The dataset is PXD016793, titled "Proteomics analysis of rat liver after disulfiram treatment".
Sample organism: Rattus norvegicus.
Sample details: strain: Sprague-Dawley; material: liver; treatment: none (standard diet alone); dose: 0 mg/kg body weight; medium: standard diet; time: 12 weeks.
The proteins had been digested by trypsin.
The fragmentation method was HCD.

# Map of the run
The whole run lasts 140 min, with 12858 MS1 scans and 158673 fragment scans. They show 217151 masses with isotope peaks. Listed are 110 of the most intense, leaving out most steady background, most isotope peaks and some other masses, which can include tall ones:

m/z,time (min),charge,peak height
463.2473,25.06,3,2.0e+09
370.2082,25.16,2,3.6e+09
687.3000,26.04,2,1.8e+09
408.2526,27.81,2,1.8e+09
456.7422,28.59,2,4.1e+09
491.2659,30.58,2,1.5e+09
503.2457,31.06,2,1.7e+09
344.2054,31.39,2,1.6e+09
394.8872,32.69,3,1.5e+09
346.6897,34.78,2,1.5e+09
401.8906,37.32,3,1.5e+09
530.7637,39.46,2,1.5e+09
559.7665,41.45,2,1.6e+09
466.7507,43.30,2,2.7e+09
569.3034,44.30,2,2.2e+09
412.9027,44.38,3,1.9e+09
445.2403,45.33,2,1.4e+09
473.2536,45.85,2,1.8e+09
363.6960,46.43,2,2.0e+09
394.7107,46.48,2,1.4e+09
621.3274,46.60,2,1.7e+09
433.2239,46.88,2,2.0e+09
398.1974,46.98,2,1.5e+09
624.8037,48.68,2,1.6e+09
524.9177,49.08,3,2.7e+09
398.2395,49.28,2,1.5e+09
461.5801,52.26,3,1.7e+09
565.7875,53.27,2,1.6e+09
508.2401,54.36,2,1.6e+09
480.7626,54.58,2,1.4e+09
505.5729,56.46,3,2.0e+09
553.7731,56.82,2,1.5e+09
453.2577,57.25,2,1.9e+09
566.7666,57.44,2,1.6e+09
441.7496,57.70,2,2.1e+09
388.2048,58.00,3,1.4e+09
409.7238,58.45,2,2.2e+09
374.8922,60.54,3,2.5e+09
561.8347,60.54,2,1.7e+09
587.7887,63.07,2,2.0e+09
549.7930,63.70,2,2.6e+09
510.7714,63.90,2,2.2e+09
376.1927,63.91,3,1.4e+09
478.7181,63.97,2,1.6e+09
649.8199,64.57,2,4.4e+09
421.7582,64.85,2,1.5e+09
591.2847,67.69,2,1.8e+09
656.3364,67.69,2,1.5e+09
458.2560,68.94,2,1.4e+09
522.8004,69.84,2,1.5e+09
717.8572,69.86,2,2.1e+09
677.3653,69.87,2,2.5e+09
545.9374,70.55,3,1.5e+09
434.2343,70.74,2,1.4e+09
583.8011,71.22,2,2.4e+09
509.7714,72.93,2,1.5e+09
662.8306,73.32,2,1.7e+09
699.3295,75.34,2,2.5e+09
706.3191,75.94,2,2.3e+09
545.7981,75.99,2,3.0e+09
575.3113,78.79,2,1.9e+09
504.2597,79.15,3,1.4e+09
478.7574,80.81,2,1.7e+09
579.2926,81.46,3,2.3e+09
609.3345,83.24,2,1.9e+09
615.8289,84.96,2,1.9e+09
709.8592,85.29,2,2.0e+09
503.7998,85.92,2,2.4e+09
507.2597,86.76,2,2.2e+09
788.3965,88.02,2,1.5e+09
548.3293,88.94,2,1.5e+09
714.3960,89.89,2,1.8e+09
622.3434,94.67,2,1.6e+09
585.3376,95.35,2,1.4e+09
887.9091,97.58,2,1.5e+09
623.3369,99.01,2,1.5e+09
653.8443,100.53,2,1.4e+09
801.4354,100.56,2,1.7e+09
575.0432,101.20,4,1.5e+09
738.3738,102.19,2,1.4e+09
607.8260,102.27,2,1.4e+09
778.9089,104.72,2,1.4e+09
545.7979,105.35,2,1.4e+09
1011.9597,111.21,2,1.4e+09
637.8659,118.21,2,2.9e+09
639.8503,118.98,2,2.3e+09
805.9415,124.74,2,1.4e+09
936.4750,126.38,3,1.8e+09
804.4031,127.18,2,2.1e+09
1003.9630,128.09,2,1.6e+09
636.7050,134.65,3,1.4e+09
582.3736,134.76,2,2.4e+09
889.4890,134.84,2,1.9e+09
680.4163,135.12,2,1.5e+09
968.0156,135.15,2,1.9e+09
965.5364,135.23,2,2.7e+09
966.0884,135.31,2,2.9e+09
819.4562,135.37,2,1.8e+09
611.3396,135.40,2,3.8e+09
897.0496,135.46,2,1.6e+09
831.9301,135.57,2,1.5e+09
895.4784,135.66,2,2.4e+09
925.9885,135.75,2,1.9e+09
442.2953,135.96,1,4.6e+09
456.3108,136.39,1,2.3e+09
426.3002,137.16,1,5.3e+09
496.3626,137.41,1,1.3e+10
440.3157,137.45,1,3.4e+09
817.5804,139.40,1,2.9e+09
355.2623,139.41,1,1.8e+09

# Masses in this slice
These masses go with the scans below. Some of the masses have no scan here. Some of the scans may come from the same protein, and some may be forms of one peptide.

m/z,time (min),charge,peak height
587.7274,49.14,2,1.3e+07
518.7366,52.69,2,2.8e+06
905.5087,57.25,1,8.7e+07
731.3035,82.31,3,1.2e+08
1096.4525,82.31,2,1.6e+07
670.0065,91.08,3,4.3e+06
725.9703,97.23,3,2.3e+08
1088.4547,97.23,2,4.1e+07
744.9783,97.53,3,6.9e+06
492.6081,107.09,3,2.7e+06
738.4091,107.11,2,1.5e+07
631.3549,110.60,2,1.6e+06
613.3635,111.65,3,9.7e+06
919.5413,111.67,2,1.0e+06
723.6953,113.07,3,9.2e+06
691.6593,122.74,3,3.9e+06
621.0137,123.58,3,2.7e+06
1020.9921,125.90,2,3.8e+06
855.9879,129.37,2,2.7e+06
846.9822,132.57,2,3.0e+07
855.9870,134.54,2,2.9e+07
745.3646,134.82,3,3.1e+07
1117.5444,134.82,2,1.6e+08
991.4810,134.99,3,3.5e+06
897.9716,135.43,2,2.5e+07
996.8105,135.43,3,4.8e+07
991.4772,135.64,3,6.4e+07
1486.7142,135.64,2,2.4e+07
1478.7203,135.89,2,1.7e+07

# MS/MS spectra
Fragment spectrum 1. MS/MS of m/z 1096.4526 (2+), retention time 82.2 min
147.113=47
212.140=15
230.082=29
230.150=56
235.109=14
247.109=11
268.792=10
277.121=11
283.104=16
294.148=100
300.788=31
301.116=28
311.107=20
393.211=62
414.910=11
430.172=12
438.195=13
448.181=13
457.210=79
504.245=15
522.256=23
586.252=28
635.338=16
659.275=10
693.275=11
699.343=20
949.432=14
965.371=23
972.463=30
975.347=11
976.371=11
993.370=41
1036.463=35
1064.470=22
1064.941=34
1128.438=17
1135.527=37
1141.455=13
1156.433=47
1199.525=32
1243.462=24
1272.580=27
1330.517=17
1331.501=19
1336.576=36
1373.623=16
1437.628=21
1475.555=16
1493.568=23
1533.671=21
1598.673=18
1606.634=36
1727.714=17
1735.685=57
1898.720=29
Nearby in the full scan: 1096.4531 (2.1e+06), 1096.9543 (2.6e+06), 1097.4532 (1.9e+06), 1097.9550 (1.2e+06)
Leading candidate: GSSSFEC[+57.0215]THYSSYLEYM[+15.9949]K
Reliability: 99%
Peak identities:
294.148  y2
457.210  y3
393.211  y3-CH4SO
1735.685  b15
230.150  y2-CH4SO
1156.433  b10
147.113  y1
993.370  b9
1135.527  y9-CH4SO
1336.576  y10
1606.634  b14
1036.463  y8
1199.525  y9
972.463  y8-CH4SO
301.116  b4-H2O
586.252  y4
1272.580  y10-CH4SO
1243.462  b11
965.371  a9
1493.568  b13
522.256  y4-CH4SO
1533.671  y12-CH4SO
1437.628  y11
311.107  int(YM[+15.9949])
699.343  y5
1128.438  a10
635.338  y5-CH4SO
1475.555  b13-H2O
235.109  int(SF)
949.432  y7
448.181  b5-H2O
277.121  y2-NH3

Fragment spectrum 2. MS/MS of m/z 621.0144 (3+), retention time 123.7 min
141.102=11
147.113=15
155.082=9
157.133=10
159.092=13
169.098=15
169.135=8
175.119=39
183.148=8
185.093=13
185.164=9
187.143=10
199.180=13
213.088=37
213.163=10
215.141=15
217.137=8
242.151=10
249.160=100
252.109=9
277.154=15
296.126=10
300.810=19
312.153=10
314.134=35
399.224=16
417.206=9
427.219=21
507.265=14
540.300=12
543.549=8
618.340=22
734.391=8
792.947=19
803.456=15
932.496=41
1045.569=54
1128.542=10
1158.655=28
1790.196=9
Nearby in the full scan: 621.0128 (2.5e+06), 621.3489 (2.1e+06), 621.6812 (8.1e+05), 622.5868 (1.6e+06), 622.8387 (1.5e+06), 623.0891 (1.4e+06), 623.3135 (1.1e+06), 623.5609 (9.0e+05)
Leading candidate: YLPDTLLLEK[+57.0215]C[+57.0215]GLLR
Reliability: 75%
Peak identities:
249.160  a2
1045.569  y8
932.496  y7
175.119  y1
213.088  int(PD)
314.134  int(PDT)
1158.655  y9
618.340  y5
427.219  int(LPDT)
792.947  y13 2+
215.141  int(TL)
277.154  b2
803.456  y6
185.093  int(PD-CO)
540.300  int(PDTLL)
296.126  int(PDT-H2O)
187.143  int(TL-CO)

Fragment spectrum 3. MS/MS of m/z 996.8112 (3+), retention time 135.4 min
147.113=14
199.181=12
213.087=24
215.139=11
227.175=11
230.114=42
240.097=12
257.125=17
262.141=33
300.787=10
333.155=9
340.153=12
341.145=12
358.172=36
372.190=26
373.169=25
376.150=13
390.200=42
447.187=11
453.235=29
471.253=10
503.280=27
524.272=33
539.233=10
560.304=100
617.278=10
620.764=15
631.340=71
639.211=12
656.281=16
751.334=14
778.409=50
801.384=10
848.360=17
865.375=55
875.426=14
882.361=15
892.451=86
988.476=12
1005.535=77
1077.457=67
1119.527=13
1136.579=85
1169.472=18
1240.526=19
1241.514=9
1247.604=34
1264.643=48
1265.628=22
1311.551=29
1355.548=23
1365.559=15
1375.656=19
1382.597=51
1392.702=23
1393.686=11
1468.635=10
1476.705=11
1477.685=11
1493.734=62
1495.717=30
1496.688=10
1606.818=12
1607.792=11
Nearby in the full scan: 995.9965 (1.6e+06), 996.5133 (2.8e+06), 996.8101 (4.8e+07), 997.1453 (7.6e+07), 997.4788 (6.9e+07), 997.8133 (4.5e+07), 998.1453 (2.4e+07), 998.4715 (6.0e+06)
Leading candidate: LLTM[+15.9949]EM[+15.9949]NPDYAAITQQMLNFAGLQDK
Reliability: 99%
Peak identities:
560.304  y5
892.451  y8
1136.579  y10
1005.535  y9
631.340  y6
1077.457  b9
1493.734  y13
865.375  b7
1382.597  b12
778.409  y7
1264.643  y11
390.200  y3
230.114  int(TQ)
358.172  int(TQQ)
1247.604  y11-NH3
262.141  y2
1311.551  b11
503.280  y4
372.190  y3-H2O
373.169  y3-NH3
213.087  int(PD)
1392.702  y12
1375.656  y12-NH3
1240.526  b10
257.125  int(QQ)
848.360  b7-NH3
1365.559  b12-NH3
147.113  y1
875.426  y8-NH3
751.334  b6
376.150  int(PDY)
1119.527  y20 2+
1606.818  y14
199.181  a2
215.139  int(LT)
227.175  b2
447.187  int(PDYA)
1476.705  y13-NH3
1477.685  b13-H2O
471.253  int(ITQQ)
801.384  b7-CH4SO
333.155  int(NFA)

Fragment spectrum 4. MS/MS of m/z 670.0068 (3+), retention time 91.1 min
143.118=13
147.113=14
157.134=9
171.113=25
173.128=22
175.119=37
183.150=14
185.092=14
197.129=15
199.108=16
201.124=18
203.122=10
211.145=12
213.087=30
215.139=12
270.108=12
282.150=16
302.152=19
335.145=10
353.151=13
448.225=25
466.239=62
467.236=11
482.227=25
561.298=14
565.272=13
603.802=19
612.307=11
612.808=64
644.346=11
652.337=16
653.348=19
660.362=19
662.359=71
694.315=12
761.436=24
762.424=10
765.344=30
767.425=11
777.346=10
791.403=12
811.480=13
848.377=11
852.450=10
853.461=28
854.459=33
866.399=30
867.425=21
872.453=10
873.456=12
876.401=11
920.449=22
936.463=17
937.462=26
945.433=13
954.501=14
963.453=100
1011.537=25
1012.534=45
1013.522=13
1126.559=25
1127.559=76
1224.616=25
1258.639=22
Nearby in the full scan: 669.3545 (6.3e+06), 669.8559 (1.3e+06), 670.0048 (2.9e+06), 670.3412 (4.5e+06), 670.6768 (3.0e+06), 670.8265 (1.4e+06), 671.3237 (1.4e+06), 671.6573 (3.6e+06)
Leading candidate: unknown

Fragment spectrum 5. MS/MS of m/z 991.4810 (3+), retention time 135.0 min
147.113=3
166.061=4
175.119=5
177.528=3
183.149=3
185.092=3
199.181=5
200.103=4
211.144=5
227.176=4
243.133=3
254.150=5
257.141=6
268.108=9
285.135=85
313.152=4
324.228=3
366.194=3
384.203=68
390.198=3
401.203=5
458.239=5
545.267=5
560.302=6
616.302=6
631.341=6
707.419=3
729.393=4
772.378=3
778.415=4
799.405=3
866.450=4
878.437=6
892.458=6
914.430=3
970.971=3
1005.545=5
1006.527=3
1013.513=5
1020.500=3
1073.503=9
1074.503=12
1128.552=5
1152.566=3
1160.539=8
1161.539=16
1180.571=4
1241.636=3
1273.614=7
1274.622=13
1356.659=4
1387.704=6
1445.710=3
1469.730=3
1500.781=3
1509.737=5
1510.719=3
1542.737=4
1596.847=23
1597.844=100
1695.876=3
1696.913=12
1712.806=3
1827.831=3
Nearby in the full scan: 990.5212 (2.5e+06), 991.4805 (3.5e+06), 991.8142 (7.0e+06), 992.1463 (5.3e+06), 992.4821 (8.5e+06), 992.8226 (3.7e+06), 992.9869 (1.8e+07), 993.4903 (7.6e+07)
Relative to scan 3, this peptide measures about 15.99 Da lighter. Recurring here: that scan's b2, y1, y3, y5, y6, y7, y8 and y9.
Leading candidate: LLTMEMNPDYAAITQQM[+15.9949]LNFAGLQDK
Reliability: 90%
Peak identities:
560.302  y5
892.458  y8
631.341  y6
1509.737  y13
1005.545  y9
199.181  a2
227.176  b2
778.415  y7
147.113  y1
390.198  y3
1152.566  y10

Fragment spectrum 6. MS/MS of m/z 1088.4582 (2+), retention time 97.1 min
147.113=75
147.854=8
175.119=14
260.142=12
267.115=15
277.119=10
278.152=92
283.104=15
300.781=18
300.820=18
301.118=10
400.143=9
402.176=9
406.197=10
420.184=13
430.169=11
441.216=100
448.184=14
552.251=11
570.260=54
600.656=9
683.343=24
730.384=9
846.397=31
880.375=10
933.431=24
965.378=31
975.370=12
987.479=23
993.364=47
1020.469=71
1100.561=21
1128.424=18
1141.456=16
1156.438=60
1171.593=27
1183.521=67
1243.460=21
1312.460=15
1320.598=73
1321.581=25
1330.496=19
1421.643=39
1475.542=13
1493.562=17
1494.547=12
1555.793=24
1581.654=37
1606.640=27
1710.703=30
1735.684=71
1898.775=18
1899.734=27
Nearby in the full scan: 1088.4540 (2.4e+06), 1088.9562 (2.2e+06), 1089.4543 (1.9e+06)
Relative to scan 1, this peptide measures about 15.99 Da lighter. Recurring here: scan 1's b9, b10, b11, b13, b14, b15 and y1. Moved by the same mass: that scan's y2 to 278.152, y3 to 441.216, y4 to 570.260, y5 to 683.343, y7 to 933.431.
Leading candidate: GSSSFEC[+57.0215]THYSSYLEYMK
Reliability: 99%
Peak identities:
441.216  y3
278.152  y2
147.113  y1
1320.598  y10
1735.684  b15
1020.469  y8
1183.521  y9
1156.438  b10
570.260  y4
993.364  b9
1421.643  y11
1581.654  y12
846.397  y6
965.378  a9
1710.703  y13
1606.640  b14
933.431  y7
683.343  y5
1243.460  b11
1330.496  b12
1898.775  b16
1493.562  b13
448.184  b5-H2O
1475.542  b13-H2O
975.370  b9-H2O
260.142  y2-H2O
552.251  y4-H2O
277.119  int(FE)
406.197  int(YLE)
301.118  b4-H2O
402.176  int(THY)

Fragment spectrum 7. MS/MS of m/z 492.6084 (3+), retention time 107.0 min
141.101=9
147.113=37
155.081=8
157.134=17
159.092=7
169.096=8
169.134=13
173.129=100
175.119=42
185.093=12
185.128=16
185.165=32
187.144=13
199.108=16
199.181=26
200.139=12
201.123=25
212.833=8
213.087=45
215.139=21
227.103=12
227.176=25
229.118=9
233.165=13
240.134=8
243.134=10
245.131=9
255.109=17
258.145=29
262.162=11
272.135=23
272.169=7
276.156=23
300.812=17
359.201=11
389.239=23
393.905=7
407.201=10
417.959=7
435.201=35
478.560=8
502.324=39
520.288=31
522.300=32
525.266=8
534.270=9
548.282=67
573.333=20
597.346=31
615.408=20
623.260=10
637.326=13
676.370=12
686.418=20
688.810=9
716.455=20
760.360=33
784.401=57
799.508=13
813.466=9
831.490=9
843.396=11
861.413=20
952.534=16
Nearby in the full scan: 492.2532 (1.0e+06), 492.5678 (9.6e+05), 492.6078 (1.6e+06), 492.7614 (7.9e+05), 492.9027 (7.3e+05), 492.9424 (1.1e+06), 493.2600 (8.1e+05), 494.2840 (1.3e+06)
Leading candidate: DRYLPDTLLLEK
Reliability: 99%
Peak identities:
548.282  b4
502.324  y4
147.113  y1
435.201  b3
760.360  b6
520.288  a4
258.145  y2-H2O
272.135  b2
276.156  y2
389.239  y3
615.408  y5
716.455  y6
861.413  b7
255.109  b2-NH3
843.396  b7-H2O
407.201  a3
813.466  y7-H2O
831.490  y7

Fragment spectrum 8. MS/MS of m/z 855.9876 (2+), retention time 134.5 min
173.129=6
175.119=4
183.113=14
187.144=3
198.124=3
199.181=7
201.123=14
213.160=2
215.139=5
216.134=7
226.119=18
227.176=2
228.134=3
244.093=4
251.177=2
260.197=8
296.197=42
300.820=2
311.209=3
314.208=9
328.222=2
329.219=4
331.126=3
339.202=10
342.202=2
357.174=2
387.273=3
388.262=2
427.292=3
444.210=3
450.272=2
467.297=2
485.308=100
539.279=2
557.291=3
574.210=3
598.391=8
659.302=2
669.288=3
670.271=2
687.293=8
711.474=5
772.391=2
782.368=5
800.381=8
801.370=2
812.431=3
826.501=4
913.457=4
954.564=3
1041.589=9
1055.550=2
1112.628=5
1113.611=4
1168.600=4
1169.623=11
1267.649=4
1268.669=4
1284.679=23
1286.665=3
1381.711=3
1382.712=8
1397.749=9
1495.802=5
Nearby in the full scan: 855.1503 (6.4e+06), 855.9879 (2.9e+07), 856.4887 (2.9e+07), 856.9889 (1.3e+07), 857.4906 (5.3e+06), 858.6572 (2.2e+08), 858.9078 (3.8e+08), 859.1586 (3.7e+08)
Leading candidate: VTILN[+0.9840]GASQDLIPQLK
Reliability: 95%
Peak identities:
485.308  y4
296.197  b3-H2O
1284.679  y12
226.119  int(PQ)
201.123  b2
183.113  b2-H2O
339.202  int(IPQ)
314.208  b3
1397.749  y13
1041.589  y9
260.197  y2
598.391  y5
199.181  int(IL-CO)
173.129  a2
215.139  int(TI)
711.474  y6
1112.628  y10
244.093  int(QD)
826.501  y7
1267.649  y12-NH3
331.126  int(SQD)
187.144  int(TI-CO)
198.124  int(PQ-CO)
444.210  int(SQDL)
427.292  b4
954.564  y8
227.176  int(IL)
467.297  y4-H2O
357.174  int(QDL)
342.202  int(ILN[+0.9840])
328.222  int(TIL)

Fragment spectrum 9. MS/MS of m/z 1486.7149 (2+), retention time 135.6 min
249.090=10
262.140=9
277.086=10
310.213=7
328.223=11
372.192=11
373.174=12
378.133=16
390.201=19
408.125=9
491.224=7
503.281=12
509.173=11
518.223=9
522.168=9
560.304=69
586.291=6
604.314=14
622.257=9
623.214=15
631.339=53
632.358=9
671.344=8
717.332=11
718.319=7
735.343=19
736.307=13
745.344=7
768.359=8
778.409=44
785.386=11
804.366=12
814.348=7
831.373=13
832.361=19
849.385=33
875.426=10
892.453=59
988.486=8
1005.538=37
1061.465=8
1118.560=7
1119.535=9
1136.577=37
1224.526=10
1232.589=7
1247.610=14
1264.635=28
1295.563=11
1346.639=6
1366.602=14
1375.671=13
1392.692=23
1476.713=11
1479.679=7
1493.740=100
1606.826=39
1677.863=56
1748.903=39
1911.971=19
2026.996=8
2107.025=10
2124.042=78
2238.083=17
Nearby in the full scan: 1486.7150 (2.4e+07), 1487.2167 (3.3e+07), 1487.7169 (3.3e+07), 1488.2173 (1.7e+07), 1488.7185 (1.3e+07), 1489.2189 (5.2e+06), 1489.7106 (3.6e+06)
The same neutral mass as scan 5, at another charge. A modification may sit on another residue here, which would move the fragments between the two sites. The peaks in common include that scan's y3, y5, y6, y7, y8 and y9.
Leading candidate: LLTM[+15.9949]EMNPDYAAITQQMLNFAGLQDK
Reliability: 85%
Competing matches: LLTMEM[+15.9949]NPDYAAITQQMLNFAGLQDK (10%)
Peak identities, assuming the first:
1493.740  y13
2124.042  y19
560.304  y5
892.453  y8
1677.863  y15
631.339  y6
778.409  y7
1748.903  y16
1606.826  y14
1005.538  y9
1136.577  y10
849.385  b7
1264.635  y11
1392.692  y12
832.361  b7-NH3
735.343  b6
1911.971  y17
390.201  y3
2238.083  y20
378.133  int(TM[+15.9949]E)
1366.602  b12
1247.610  y11-NH3
831.373  b7-H2O
1375.671  y12-NH3
373.174  y3-NH3
503.281  y4
328.223  b3
717.332  b6-H2O
509.173  int(TM[+15.9949]EM)
1295.563  b11
1476.713  y13-NH3
785.386  b7-CH4SO
1224.526  b10
2107.025  y19-NH3
875.426  y8-NH3
249.090  int(TM[+15.9949])
277.086  int(M[+15.9949]E)
518.223  int(PDYAA)
262.140  y2
408.125  int(M[+15.9949]EM)
522.168  int(M[+15.9949]EMN)
2026.996  y18
1061.465  b9
671.344  b6-CH4SO
310.213  b3-H2O
1479.679  b13
1118.560  y10-H2O
586.291  b5-H2O

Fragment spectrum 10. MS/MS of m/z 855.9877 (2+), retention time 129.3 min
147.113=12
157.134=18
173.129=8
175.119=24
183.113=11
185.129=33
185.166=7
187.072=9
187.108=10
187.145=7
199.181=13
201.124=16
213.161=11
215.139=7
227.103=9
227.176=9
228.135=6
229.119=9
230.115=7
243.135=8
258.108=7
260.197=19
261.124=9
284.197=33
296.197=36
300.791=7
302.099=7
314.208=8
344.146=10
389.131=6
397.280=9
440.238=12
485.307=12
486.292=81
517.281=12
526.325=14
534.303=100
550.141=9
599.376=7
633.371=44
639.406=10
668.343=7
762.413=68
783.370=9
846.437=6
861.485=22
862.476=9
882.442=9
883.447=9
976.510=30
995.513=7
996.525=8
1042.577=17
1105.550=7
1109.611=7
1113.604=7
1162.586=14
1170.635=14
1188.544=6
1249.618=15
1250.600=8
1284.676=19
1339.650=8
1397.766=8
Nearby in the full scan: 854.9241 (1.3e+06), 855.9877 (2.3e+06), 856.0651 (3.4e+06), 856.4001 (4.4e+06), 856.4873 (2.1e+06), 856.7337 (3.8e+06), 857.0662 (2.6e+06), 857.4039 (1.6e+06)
The same precursor as scan 8, but 5 min earlier. A modification may sit on another residue here, which would move the fragments between the two sites. Shared peaks include that scan's b2, b3, y2, y12 and y13.
Leading candidate: VTILNGASQDLIPQ[+0.9840]LK
Reliability: 95%
Peak identities:
486.292  y4
296.197  b3-H2O
260.197  y2
1284.676  y12
1042.577  y9
201.124  b2
1170.635  y11
147.113  y1
183.113  b2-H2O
1397.766  y13
314.208  b3
173.129  a2
1113.604  y10
599.376  y5

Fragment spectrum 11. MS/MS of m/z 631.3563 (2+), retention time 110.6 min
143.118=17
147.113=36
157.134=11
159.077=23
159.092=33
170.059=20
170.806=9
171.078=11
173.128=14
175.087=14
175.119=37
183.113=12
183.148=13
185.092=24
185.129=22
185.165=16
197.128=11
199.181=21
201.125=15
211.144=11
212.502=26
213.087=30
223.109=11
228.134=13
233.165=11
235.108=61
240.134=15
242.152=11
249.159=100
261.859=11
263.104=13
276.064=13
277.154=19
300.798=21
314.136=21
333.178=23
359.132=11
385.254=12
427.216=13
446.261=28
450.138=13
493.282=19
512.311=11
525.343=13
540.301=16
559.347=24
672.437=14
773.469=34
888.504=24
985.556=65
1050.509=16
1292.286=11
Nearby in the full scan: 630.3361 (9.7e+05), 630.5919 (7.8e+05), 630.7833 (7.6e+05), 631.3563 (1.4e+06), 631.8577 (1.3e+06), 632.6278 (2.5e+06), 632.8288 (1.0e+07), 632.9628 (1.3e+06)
Leading candidate: YLPDTLLLE[+57.0215]K
Reliability: 90%
Peak identities:
249.159  a2
985.556  y8
147.113  y1
773.469  y6
446.261  y3
888.504  y7
559.347  y4
333.178  y2
314.136  int(PDT)
493.282  y8 2+
277.154  b2
540.301  int(PDTLL)
672.437  y5
427.216  int(LPDT)

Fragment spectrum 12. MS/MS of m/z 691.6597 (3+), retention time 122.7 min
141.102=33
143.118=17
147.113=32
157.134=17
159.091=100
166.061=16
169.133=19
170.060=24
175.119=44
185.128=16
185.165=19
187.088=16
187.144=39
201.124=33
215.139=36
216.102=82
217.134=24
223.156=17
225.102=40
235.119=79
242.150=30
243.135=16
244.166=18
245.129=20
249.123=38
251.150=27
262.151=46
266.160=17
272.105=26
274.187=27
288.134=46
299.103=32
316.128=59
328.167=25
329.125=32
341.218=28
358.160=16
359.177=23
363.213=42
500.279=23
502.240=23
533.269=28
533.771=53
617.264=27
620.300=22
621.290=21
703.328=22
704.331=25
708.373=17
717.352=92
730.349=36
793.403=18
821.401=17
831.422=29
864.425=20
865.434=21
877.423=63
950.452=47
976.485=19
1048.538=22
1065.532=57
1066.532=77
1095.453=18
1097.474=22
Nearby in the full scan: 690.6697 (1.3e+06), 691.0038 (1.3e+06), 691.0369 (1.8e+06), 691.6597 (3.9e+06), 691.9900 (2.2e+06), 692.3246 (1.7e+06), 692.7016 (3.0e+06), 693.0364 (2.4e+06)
Leading candidate: KYDVDTLDM[+15.9949]VFLDHW[+31.9898]K
Reliability: 80%
Peak identities:
159.091  immonium W
877.423  y6
950.452  b8
730.349  y5
147.113  y1
617.264  y4
704.331  b6-H2O
502.240  y3
1097.474  b9
621.290  b5
976.485  y7

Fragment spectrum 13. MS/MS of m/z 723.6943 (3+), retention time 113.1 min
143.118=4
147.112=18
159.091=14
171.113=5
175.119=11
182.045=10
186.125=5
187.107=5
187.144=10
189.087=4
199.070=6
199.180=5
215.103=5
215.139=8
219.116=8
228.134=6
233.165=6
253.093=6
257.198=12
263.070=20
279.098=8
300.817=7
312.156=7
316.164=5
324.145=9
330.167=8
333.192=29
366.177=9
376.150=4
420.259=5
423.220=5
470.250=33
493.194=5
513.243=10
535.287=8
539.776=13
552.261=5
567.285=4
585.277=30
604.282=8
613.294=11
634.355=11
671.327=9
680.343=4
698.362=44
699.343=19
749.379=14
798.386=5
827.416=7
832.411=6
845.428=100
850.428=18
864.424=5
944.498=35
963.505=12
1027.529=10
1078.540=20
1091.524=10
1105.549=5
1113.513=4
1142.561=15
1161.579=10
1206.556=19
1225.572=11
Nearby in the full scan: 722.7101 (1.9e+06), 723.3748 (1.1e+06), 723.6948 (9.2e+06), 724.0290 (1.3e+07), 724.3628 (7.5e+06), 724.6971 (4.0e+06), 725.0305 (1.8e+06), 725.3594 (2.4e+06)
Leading candidate: KKYDVDTLDM[+15.9949]VFLDHWK
Reliability: 99%
Peak identities:
845.428  y6
698.362  y5
944.498  y7
470.250  y3
585.277  y4
333.192  y2
1078.540  b9
263.070  int(DM[+15.9949])
1206.556  y9
147.112  y1
850.428  b7
1142.561  y9-CH4SO
749.379  b6
159.091  immonium W
539.776  b9 2+
963.505  b8
257.198  b2
1225.572  b10
613.294  b10 2+
634.355  b5
1161.579  b10-CH4SO
187.144  int(TL-CO)
1027.529  y8-CH4SO
513.243  int(FLDH)
1091.524  y8
366.177  int(LDH)
324.145  int(HW)
330.167  int(DTL)
535.287  b4
215.139  int(TL)
279.098  int(YD)
604.282  b10-H2O 2+
827.416  y6-H2O
312.156  int(DTL-H2O)
253.093  int(DH)
832.411  b7-H2O
493.194  int(YDVD)
187.107  int(DV-CO)
420.259  b3
423.220  y6 2+
316.164  y2-NH3
215.103  int(DV)
376.150  int(LDM[+15.9949])

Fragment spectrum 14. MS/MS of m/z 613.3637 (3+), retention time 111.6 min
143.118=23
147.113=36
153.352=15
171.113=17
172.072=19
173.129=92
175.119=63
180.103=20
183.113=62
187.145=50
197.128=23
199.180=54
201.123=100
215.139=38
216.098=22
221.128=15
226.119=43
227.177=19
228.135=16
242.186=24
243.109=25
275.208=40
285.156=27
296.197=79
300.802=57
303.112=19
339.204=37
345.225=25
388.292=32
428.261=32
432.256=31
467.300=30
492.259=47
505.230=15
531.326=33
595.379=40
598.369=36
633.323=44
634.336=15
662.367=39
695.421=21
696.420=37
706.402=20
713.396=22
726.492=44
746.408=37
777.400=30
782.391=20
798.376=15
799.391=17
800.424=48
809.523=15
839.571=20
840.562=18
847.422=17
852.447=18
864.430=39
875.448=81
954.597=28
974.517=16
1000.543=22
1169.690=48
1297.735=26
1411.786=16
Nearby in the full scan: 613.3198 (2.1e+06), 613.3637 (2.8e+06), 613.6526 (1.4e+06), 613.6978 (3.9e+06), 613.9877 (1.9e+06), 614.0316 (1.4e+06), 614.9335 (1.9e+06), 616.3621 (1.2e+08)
Compared with scan 10, the neutral mass is about 127.11 Da heavier. Shared peaks include that scan's b2 and y1. Shifted by that mass: that scan's y5 to 726.492 (y6 here), y9 to 1169.690 (y10 here), y11 to 1297.735 (y12 here), y12 to 1411.786 (y13 here).
Leading candidate: VTILNGASQDLIPQLKK
Reliability: 99%
Peak identities:
201.123  b2
173.129  a2
296.197  b3-H2O
183.113  b2-H2O
1169.690  y10
726.492  y6
275.208  y2
339.204  int(IPQ)
147.113  y1
388.292  y3
467.300  int(PQLK)
954.597  y8
285.156  int(LNG)
1297.735  y12
243.109  int(NGA)
216.098  int(GAS)
706.402  y13 2+
839.571  y7
1411.786  y13
Apparently also in the isolation window: KFDEILEVSDGIM[+15.9949]VAR (3+, m/z 613.32): y1 175.119, y3 345.225, y4 492.259, b5 633.323, y6 662.367, b6 746.408, y8 864.430, b7 875.448, b8 974.517

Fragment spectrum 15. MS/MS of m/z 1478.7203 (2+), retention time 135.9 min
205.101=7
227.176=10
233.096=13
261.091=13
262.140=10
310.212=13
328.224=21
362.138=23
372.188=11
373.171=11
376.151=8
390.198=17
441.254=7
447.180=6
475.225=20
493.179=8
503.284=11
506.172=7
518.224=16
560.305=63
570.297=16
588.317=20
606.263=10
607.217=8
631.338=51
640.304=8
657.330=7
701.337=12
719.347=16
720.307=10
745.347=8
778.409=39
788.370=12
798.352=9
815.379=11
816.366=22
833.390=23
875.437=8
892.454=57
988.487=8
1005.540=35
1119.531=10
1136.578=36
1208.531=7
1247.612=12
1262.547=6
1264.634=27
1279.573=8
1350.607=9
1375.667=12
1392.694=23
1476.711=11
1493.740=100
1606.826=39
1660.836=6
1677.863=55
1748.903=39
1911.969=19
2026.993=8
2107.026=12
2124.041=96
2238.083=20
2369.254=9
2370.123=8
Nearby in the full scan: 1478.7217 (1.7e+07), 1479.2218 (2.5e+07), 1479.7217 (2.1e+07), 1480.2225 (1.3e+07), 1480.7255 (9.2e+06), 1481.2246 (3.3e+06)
Relative to scan 9, this peptide measures about 15.99 Da lighter. The peaks in common include scan 9's y13, y14, y15, y16, y17, y18, y19 and y20. Shifted by that mass: scan 9's b6 to 719.347, b7 to 833.390, b10 to 1208.531, b11 to 1279.573, b12 to 1350.607.
Leading candidate: LLTMEMNPDYAAITQQMLNFAGLQDK
Reliability: 99%
Peak identities:
1493.740  y13
2124.041  y19
560.305  y5
892.454  y8
1677.863  y15
631.338  y6
778.409  y7
1748.903  y16
1606.826  y14
1136.578  y10
1005.540  y9
1264.634  y11
1392.694  y12
362.138  int(TME)
833.390  b7
816.366  b7-NH3
328.224  b3
2238.083  y20
475.225  int(LTME)
1911.969  y17
390.198  y3
570.297  b5-H2O
719.347  b6
518.224  int(PDYAA)
261.091  int(ME)
233.096  int(TM)
310.212  b3-H2O
1247.612  y11-NH3
1375.667  y12-NH3
2107.026  y19-NH3
701.337  b6-H2O
373.171  y3-NH3
815.379  b7-H2O
372.188  y3-H2O
1476.711  y13-NH3
503.284  y4
227.176  b2
262.140  y2
1350.607  b12
2026.993  y18
493.179  int(TMEM)
1279.573  b11
376.151  int(PDY)
441.254  b4-H2O
506.172  int(MEMN)
205.101  int(TM-CO)
1208.531  b10
1262.547  b11-NH3
1660.836  y15-NH3

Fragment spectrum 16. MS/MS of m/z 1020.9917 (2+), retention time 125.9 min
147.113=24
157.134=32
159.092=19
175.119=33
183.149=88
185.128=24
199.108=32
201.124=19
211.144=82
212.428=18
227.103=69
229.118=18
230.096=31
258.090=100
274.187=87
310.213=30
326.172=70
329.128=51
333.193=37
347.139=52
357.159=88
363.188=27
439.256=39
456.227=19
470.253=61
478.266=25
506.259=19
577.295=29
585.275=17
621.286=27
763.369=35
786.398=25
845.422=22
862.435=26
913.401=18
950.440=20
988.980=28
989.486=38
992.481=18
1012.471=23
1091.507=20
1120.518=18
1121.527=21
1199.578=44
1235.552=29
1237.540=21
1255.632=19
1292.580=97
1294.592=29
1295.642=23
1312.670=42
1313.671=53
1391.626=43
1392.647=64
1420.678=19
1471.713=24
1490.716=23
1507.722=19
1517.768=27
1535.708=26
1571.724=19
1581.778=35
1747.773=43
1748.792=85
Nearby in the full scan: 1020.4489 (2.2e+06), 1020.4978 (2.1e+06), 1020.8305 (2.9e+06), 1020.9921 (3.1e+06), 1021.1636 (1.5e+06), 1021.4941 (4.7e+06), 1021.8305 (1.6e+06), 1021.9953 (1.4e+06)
Compared with scan 13, this peptide measures about 128.09 Da lighter. Recurring here: that scan's y1, y2, y3, y4 and y6. Shifted by that mass: scan 13's b5 to 506.259 (b4 here), b6 to 621.286 (b5 here), b9 to 950.440 (b8 here).
Leading candidate: KYDVDTLDM[+15.9949]VFLDHWK
Reliability: 90%
Peak identities:
470.253  y3
333.193  y2
621.286  b5
1535.708  y12
478.266  a4
147.113  y1
1471.713  y12-CH4SO
1012.471  precursor-NH3 2+
845.422  y6
950.440  b8
506.259  b4
1571.724  b13
1507.722  b13-CH4SO
1420.678  y11
159.092  immonium W
585.275  y4
Apparently also in the isolation window: ALNDLKDQTEAIPC[+57.0215]VVGDEEVWTSDVR (3+, m/z 1020.50): y1 175.119, b2 185.128, y2 274.187, y5 577.295, y6 763.369, y7 862.435, y9 1120.518, b11 1199.578, y10 1235.552, b12 1312.670, y13 1490.716

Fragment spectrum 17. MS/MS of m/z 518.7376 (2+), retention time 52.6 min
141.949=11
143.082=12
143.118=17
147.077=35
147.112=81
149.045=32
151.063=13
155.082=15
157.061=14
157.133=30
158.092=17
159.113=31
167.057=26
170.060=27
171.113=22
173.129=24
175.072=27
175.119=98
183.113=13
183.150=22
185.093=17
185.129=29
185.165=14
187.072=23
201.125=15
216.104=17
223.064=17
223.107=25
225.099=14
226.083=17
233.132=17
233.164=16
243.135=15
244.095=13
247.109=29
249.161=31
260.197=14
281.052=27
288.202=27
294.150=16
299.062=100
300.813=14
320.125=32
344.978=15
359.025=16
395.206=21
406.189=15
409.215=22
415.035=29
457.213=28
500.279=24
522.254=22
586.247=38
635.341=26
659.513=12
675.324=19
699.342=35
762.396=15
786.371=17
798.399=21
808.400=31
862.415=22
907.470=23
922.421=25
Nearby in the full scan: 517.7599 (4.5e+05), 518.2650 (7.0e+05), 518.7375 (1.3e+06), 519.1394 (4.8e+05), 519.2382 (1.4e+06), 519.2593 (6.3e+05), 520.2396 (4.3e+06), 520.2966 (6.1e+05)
Against scan 1, this peptide measures about 1155.43 Da lighter. The peaks in common include that scan's y1, y2, y3 and y5.
Leading candidate: SSYLEYM[+15.9949]K
Reliability: 99%
Peak identities:
147.112  y1
147.077  a2
699.342  y5
320.125  b3-H2O
457.213  y3
175.072  b2
635.341  y5-CH4SO
522.254  y4-CH4SO
294.150  y2
157.061  b2-H2O

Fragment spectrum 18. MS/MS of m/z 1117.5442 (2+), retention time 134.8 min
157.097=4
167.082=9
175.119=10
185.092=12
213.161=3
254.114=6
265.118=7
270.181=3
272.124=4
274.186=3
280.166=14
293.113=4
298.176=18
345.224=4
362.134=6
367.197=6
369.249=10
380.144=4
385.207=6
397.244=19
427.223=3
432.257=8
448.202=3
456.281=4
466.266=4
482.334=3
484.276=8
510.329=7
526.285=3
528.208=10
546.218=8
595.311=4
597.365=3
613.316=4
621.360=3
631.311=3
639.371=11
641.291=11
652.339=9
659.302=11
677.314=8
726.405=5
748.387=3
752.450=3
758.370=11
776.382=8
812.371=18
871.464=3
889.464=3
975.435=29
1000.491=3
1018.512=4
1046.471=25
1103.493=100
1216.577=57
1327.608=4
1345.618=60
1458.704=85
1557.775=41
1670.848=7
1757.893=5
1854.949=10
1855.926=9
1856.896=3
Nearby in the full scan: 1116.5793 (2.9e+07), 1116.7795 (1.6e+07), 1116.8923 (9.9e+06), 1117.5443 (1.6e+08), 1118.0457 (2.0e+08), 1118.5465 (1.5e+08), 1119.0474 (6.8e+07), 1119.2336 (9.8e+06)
Leading candidate: EYSPSLVLELGAYC[+57.0215]GYSAVR
Reliability: 99%
Peak identities:
1103.493  y10
1458.704  y13
1345.618  y12
1216.577  y11
1557.775  y14
975.435  y8
1046.471  y9
397.244  int(PSLV)
812.371  y7
298.176  int(PSL)
280.166  int(PSL-H2O)
185.092  int(SP)
639.371  int(PSLVLE)
758.370  b7-H2O
659.302  b6-H2O
1854.949  y17
175.119  y1
167.082  int(SP-H2O)
652.339  y6
432.257  y4
546.218  b5-H2O
677.314  b6
776.382  b7
265.118  a2
1670.848  y15
510.329  int(PSLVL)
254.114  int(SPS-H2O)
385.207  int(SPSL)
362.134  b3-H2O
1757.893  y16
157.097  int(SP-CO)
380.144  b3
293.113  b2
272.124  int(SPS)
1018.512  b9
1327.608  y12-H2O
345.224  y3
889.464  b8
274.186  y2
213.161  int(LV)
1000.491  b9-H2O
871.464  b8-H2O
748.387  a7

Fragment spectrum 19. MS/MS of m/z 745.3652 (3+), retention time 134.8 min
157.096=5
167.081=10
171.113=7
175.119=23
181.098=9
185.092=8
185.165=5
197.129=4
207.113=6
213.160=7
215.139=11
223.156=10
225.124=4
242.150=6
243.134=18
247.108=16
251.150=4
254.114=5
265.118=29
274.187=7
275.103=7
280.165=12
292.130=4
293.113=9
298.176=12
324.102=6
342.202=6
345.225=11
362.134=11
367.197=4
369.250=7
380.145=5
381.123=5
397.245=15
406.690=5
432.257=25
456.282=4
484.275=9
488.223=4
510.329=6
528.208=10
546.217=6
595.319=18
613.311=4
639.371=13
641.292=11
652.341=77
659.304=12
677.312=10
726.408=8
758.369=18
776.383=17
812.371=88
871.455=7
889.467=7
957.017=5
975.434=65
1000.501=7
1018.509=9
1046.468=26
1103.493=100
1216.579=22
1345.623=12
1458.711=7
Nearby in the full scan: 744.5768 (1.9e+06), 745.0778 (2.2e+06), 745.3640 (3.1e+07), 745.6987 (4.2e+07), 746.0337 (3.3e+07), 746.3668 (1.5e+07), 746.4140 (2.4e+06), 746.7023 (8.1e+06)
Same neutral mass as scan 18, at another charge and at about the same time. The peaks in common include that scan's y6, y7, y8, y9, y10, y11, y12 and y13.
Leading candidate: EYSPSLVLELGAYC[+57.0215]GYSAVR
Reliability: 99%
Peak identities:
1103.493  y10
812.371  y7
652.341  y6
975.434  y8
265.118  a2
1046.468  y9
432.257  y4
175.119  y1
1216.579  y11
758.369  b7-H2O
243.134  int(LE)
595.319  y5
776.383  b7
397.245  int(PSLV)
639.371  int(PSLVLE)
298.176  int(PSL)
659.304  b6-H2O
1345.623  y12
280.165  int(PSL-H2O)
362.134  b3-H2O
215.139  int(LE-CO)
345.225  y3
167.081  int(SP-H2O)
677.312  b6
1018.509  b9
293.113  b2
185.092  int(SP)
275.103  b2-H2O
274.187  y2
171.113  int(LG)
871.455  b8-H2O
889.467  b8
213.160  int(LV)
1458.711  y13
1000.501  b9-H2O
510.329  int(PSLVL)
242.150  int(LGA)
324.102  int(YC[+57.0215])
546.217  b5-H2O
342.202  int(VLE)
185.165  int(LV-CO)
157.096  int(SP-CO)
381.123  int(YC[+57.0215]G)
406.690  y7 2+
380.145  b3
292.130  int(GAY)
225.124  int(LE-H2O)
488.223  y8 2+

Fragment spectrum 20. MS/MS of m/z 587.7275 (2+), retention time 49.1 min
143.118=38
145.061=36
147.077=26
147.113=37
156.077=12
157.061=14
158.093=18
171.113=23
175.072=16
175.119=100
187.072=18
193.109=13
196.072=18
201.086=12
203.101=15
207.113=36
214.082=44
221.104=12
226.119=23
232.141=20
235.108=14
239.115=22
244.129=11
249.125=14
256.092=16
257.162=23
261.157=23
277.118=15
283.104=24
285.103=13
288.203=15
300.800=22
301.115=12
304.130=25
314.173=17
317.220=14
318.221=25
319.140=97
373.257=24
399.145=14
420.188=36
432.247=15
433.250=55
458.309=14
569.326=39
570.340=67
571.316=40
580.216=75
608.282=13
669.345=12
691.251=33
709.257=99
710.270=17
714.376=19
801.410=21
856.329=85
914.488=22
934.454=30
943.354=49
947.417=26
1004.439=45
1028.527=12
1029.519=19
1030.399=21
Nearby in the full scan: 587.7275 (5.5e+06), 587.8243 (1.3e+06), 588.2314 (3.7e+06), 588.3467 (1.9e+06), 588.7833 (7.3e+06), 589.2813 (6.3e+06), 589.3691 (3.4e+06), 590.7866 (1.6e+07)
Compared with scan 6, the neutral mass is about 1001.46 Da lighter. Moved by the same mass: that scan's y10 to 319.140 (y2 here), y11 to 420.188 (y3 here), y13 to 709.257 (y5 here).
Leading candidate: GSSSFEC[+57.0215]THY
Reliability: 99%
Peak identities:
709.257  y5
319.140  y2
856.329  b8
580.216  y4
943.354  y7
214.082  b3-H2O
145.061  b2
420.188  y3
691.251  y5-H2O
1030.399  y8
399.145  int(C[+57.0215]TH)
301.115  b4-H2O

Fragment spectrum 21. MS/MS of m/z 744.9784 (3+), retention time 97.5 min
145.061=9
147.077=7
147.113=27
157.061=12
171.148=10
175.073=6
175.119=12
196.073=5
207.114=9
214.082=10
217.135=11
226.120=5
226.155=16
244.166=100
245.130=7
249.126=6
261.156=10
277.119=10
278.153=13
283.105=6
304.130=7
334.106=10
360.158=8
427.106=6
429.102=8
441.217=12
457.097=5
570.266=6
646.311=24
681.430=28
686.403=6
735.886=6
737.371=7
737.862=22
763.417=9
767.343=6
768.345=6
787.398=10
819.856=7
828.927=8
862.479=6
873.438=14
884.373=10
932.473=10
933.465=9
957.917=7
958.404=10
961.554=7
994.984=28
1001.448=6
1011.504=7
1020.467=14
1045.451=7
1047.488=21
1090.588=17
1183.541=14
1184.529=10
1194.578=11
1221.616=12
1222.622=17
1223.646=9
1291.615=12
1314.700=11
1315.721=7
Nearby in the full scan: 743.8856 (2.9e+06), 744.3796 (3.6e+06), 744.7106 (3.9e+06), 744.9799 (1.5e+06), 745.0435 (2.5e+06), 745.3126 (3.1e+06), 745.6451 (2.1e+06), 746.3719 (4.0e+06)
Relative to scan 6, the neutral mass is about 57.01 Da heavier. Shared peaks include scan 6's y1, y2, y3, y4, y8 and y9.
Leading candidate: GSSSFEC[+57.0215]TH[+57.0215]YSSYLEYMK
Reliability: 70%
Peak identities:
147.113  y1
1020.467  y8
1183.541  y9
278.153  y2
441.217  y3
884.373  y13 2+
277.119  y4-NH3 2+
214.082  b3-H2O
145.061  b2
957.917  y14 2+
819.856  y12 2+
570.266  y4

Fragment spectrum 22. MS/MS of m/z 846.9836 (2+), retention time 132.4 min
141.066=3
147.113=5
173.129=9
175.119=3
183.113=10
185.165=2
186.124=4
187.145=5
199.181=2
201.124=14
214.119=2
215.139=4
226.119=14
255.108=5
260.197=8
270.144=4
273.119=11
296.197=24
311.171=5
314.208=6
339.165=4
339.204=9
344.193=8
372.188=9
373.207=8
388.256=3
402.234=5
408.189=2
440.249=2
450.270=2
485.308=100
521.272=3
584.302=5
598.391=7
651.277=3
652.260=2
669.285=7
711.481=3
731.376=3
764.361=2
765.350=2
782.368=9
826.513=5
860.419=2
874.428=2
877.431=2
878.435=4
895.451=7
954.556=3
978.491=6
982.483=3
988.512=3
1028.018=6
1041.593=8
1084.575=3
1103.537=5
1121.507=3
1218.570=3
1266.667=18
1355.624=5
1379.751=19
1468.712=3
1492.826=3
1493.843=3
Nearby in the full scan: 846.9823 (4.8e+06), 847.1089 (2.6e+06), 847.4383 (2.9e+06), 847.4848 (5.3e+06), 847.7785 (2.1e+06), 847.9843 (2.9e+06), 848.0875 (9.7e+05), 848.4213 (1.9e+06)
Against scan 8, the neutral mass is about 18.01 Da lighter. Shared peaks include scan 8's b2, b3, y2, y4, y5, y6, y8 and y9. Shifted by that mass: scan 8's y12 to 1266.667, y13 to 1379.751.
Leading candidate: VTILN[-17.0265]GASQDLIPQLK
Reliability: 70%
Peak identities:
485.308  y4
296.197  b3-H2O
1379.751  y13
1266.667  y12
201.124  b2
226.119  int(PQ)
183.113  b2-H2O
173.129  a2
339.204  int(IPQ)
1041.593  y9
260.197  y2
598.391  y5
314.208  b3
187.145  int(TI-CO)
147.113  y1
215.139  int(TI)
339.165  int(LN[-17.0265]GA)
711.481  y6
982.483  b10
1492.826  y14
954.556  y8
388.256  y3

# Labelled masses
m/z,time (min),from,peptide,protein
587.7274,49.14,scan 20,GSSSFEC[+57.0215]THY,Comt
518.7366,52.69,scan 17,SSYLEYM[+15.9949]K,Comt
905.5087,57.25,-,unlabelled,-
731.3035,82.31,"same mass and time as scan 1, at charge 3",GSSSFEC[+57.0215]THYSSYLEYM[+15.9949]K,Comt
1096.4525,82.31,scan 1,GSSSFEC[+57.0215]THYSSYLEYM[+15.9949]K,Comt
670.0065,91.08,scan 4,unlabelled,-
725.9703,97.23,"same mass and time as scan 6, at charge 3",GSSSFEC[+57.0215]THYSSYLEYMK,Comt
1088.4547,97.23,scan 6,GSSSFEC[+57.0215]THYSSYLEYMK,Comt
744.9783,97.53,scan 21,GSSSFEC[+57.0215]TH[+57.0215]YSSYLEYMK (uncertain),"Comt, if the peptide is right"
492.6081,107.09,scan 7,DRYLPDTLLLEK,Comt
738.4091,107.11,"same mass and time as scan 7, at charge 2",DRYLPDTLLLEK,Comt
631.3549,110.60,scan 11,YLPDTLLLE[+57.0215]K,Comt
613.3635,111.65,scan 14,VTILNGASQDLIPQLKK,Comt
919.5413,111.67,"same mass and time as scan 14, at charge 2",VTILNGASQDLIPQLKK,Comt
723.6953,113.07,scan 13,KKYDVDTLDM[+15.9949]VFLDHWK,Comt
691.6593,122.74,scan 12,KYDVDTLDM[+15.9949]VFLDHW[+31.9898]K (uncertain),"Comt, if the peptide is right"
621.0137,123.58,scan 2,YLPDTLLLEK[+57.0215]C[+57.0215]GLLR (uncertain),"Comt, if the peptide is right"
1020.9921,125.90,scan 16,KYDVDTLDM[+15.9949]VFLDHWK,Comt
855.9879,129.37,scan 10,VTILNGASQDLIPQ[+0.9840]LK,Comt
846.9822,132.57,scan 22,VTILN[-17.0265]GASQDLIPQLK (uncertain),"Comt, if the peptide is right"
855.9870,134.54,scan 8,VTILN[+0.9840]GASQDLIPQLK,Comt
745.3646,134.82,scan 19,EYSPSLVLELGAYC[+57.0215]GYSAVR,Comt
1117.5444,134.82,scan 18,EYSPSLVLELGAYC[+57.0215]GYSAVR,Comt
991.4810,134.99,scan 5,LLTMEMNPDYAAITQQM[+15.9949]LNFAGLQDK,Comt
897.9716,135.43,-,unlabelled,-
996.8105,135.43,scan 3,LLTM[+15.9949]EM[+15.9949]NPDYAAITQQMLNFAGLQDK,Comt
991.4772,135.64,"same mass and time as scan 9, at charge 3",LLTM[+15.9949]EMNPDYAAITQQMLNFAGLQDK (site uncertain),Comt
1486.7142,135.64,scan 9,LLTM[+15.9949]EMNPDYAAITQQMLNFAGLQDK (site uncertain),Comt
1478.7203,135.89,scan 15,LLTMEMNPDYAAITQQMLNFAGLQDK,Comt

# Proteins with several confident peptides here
- Scans 1, 3, 5, 6, 7, 8, 9, 10, 11, 13, 14, 15, 16, 17, 18, 19 and 20: 11 peptides of Catechol O-methyltransferase (Comt, P22734). These scans cover residues 99-118, 129-199 and 228-245 of its 264 residues. Scans 2, 12, 21 and 22 may belong here too.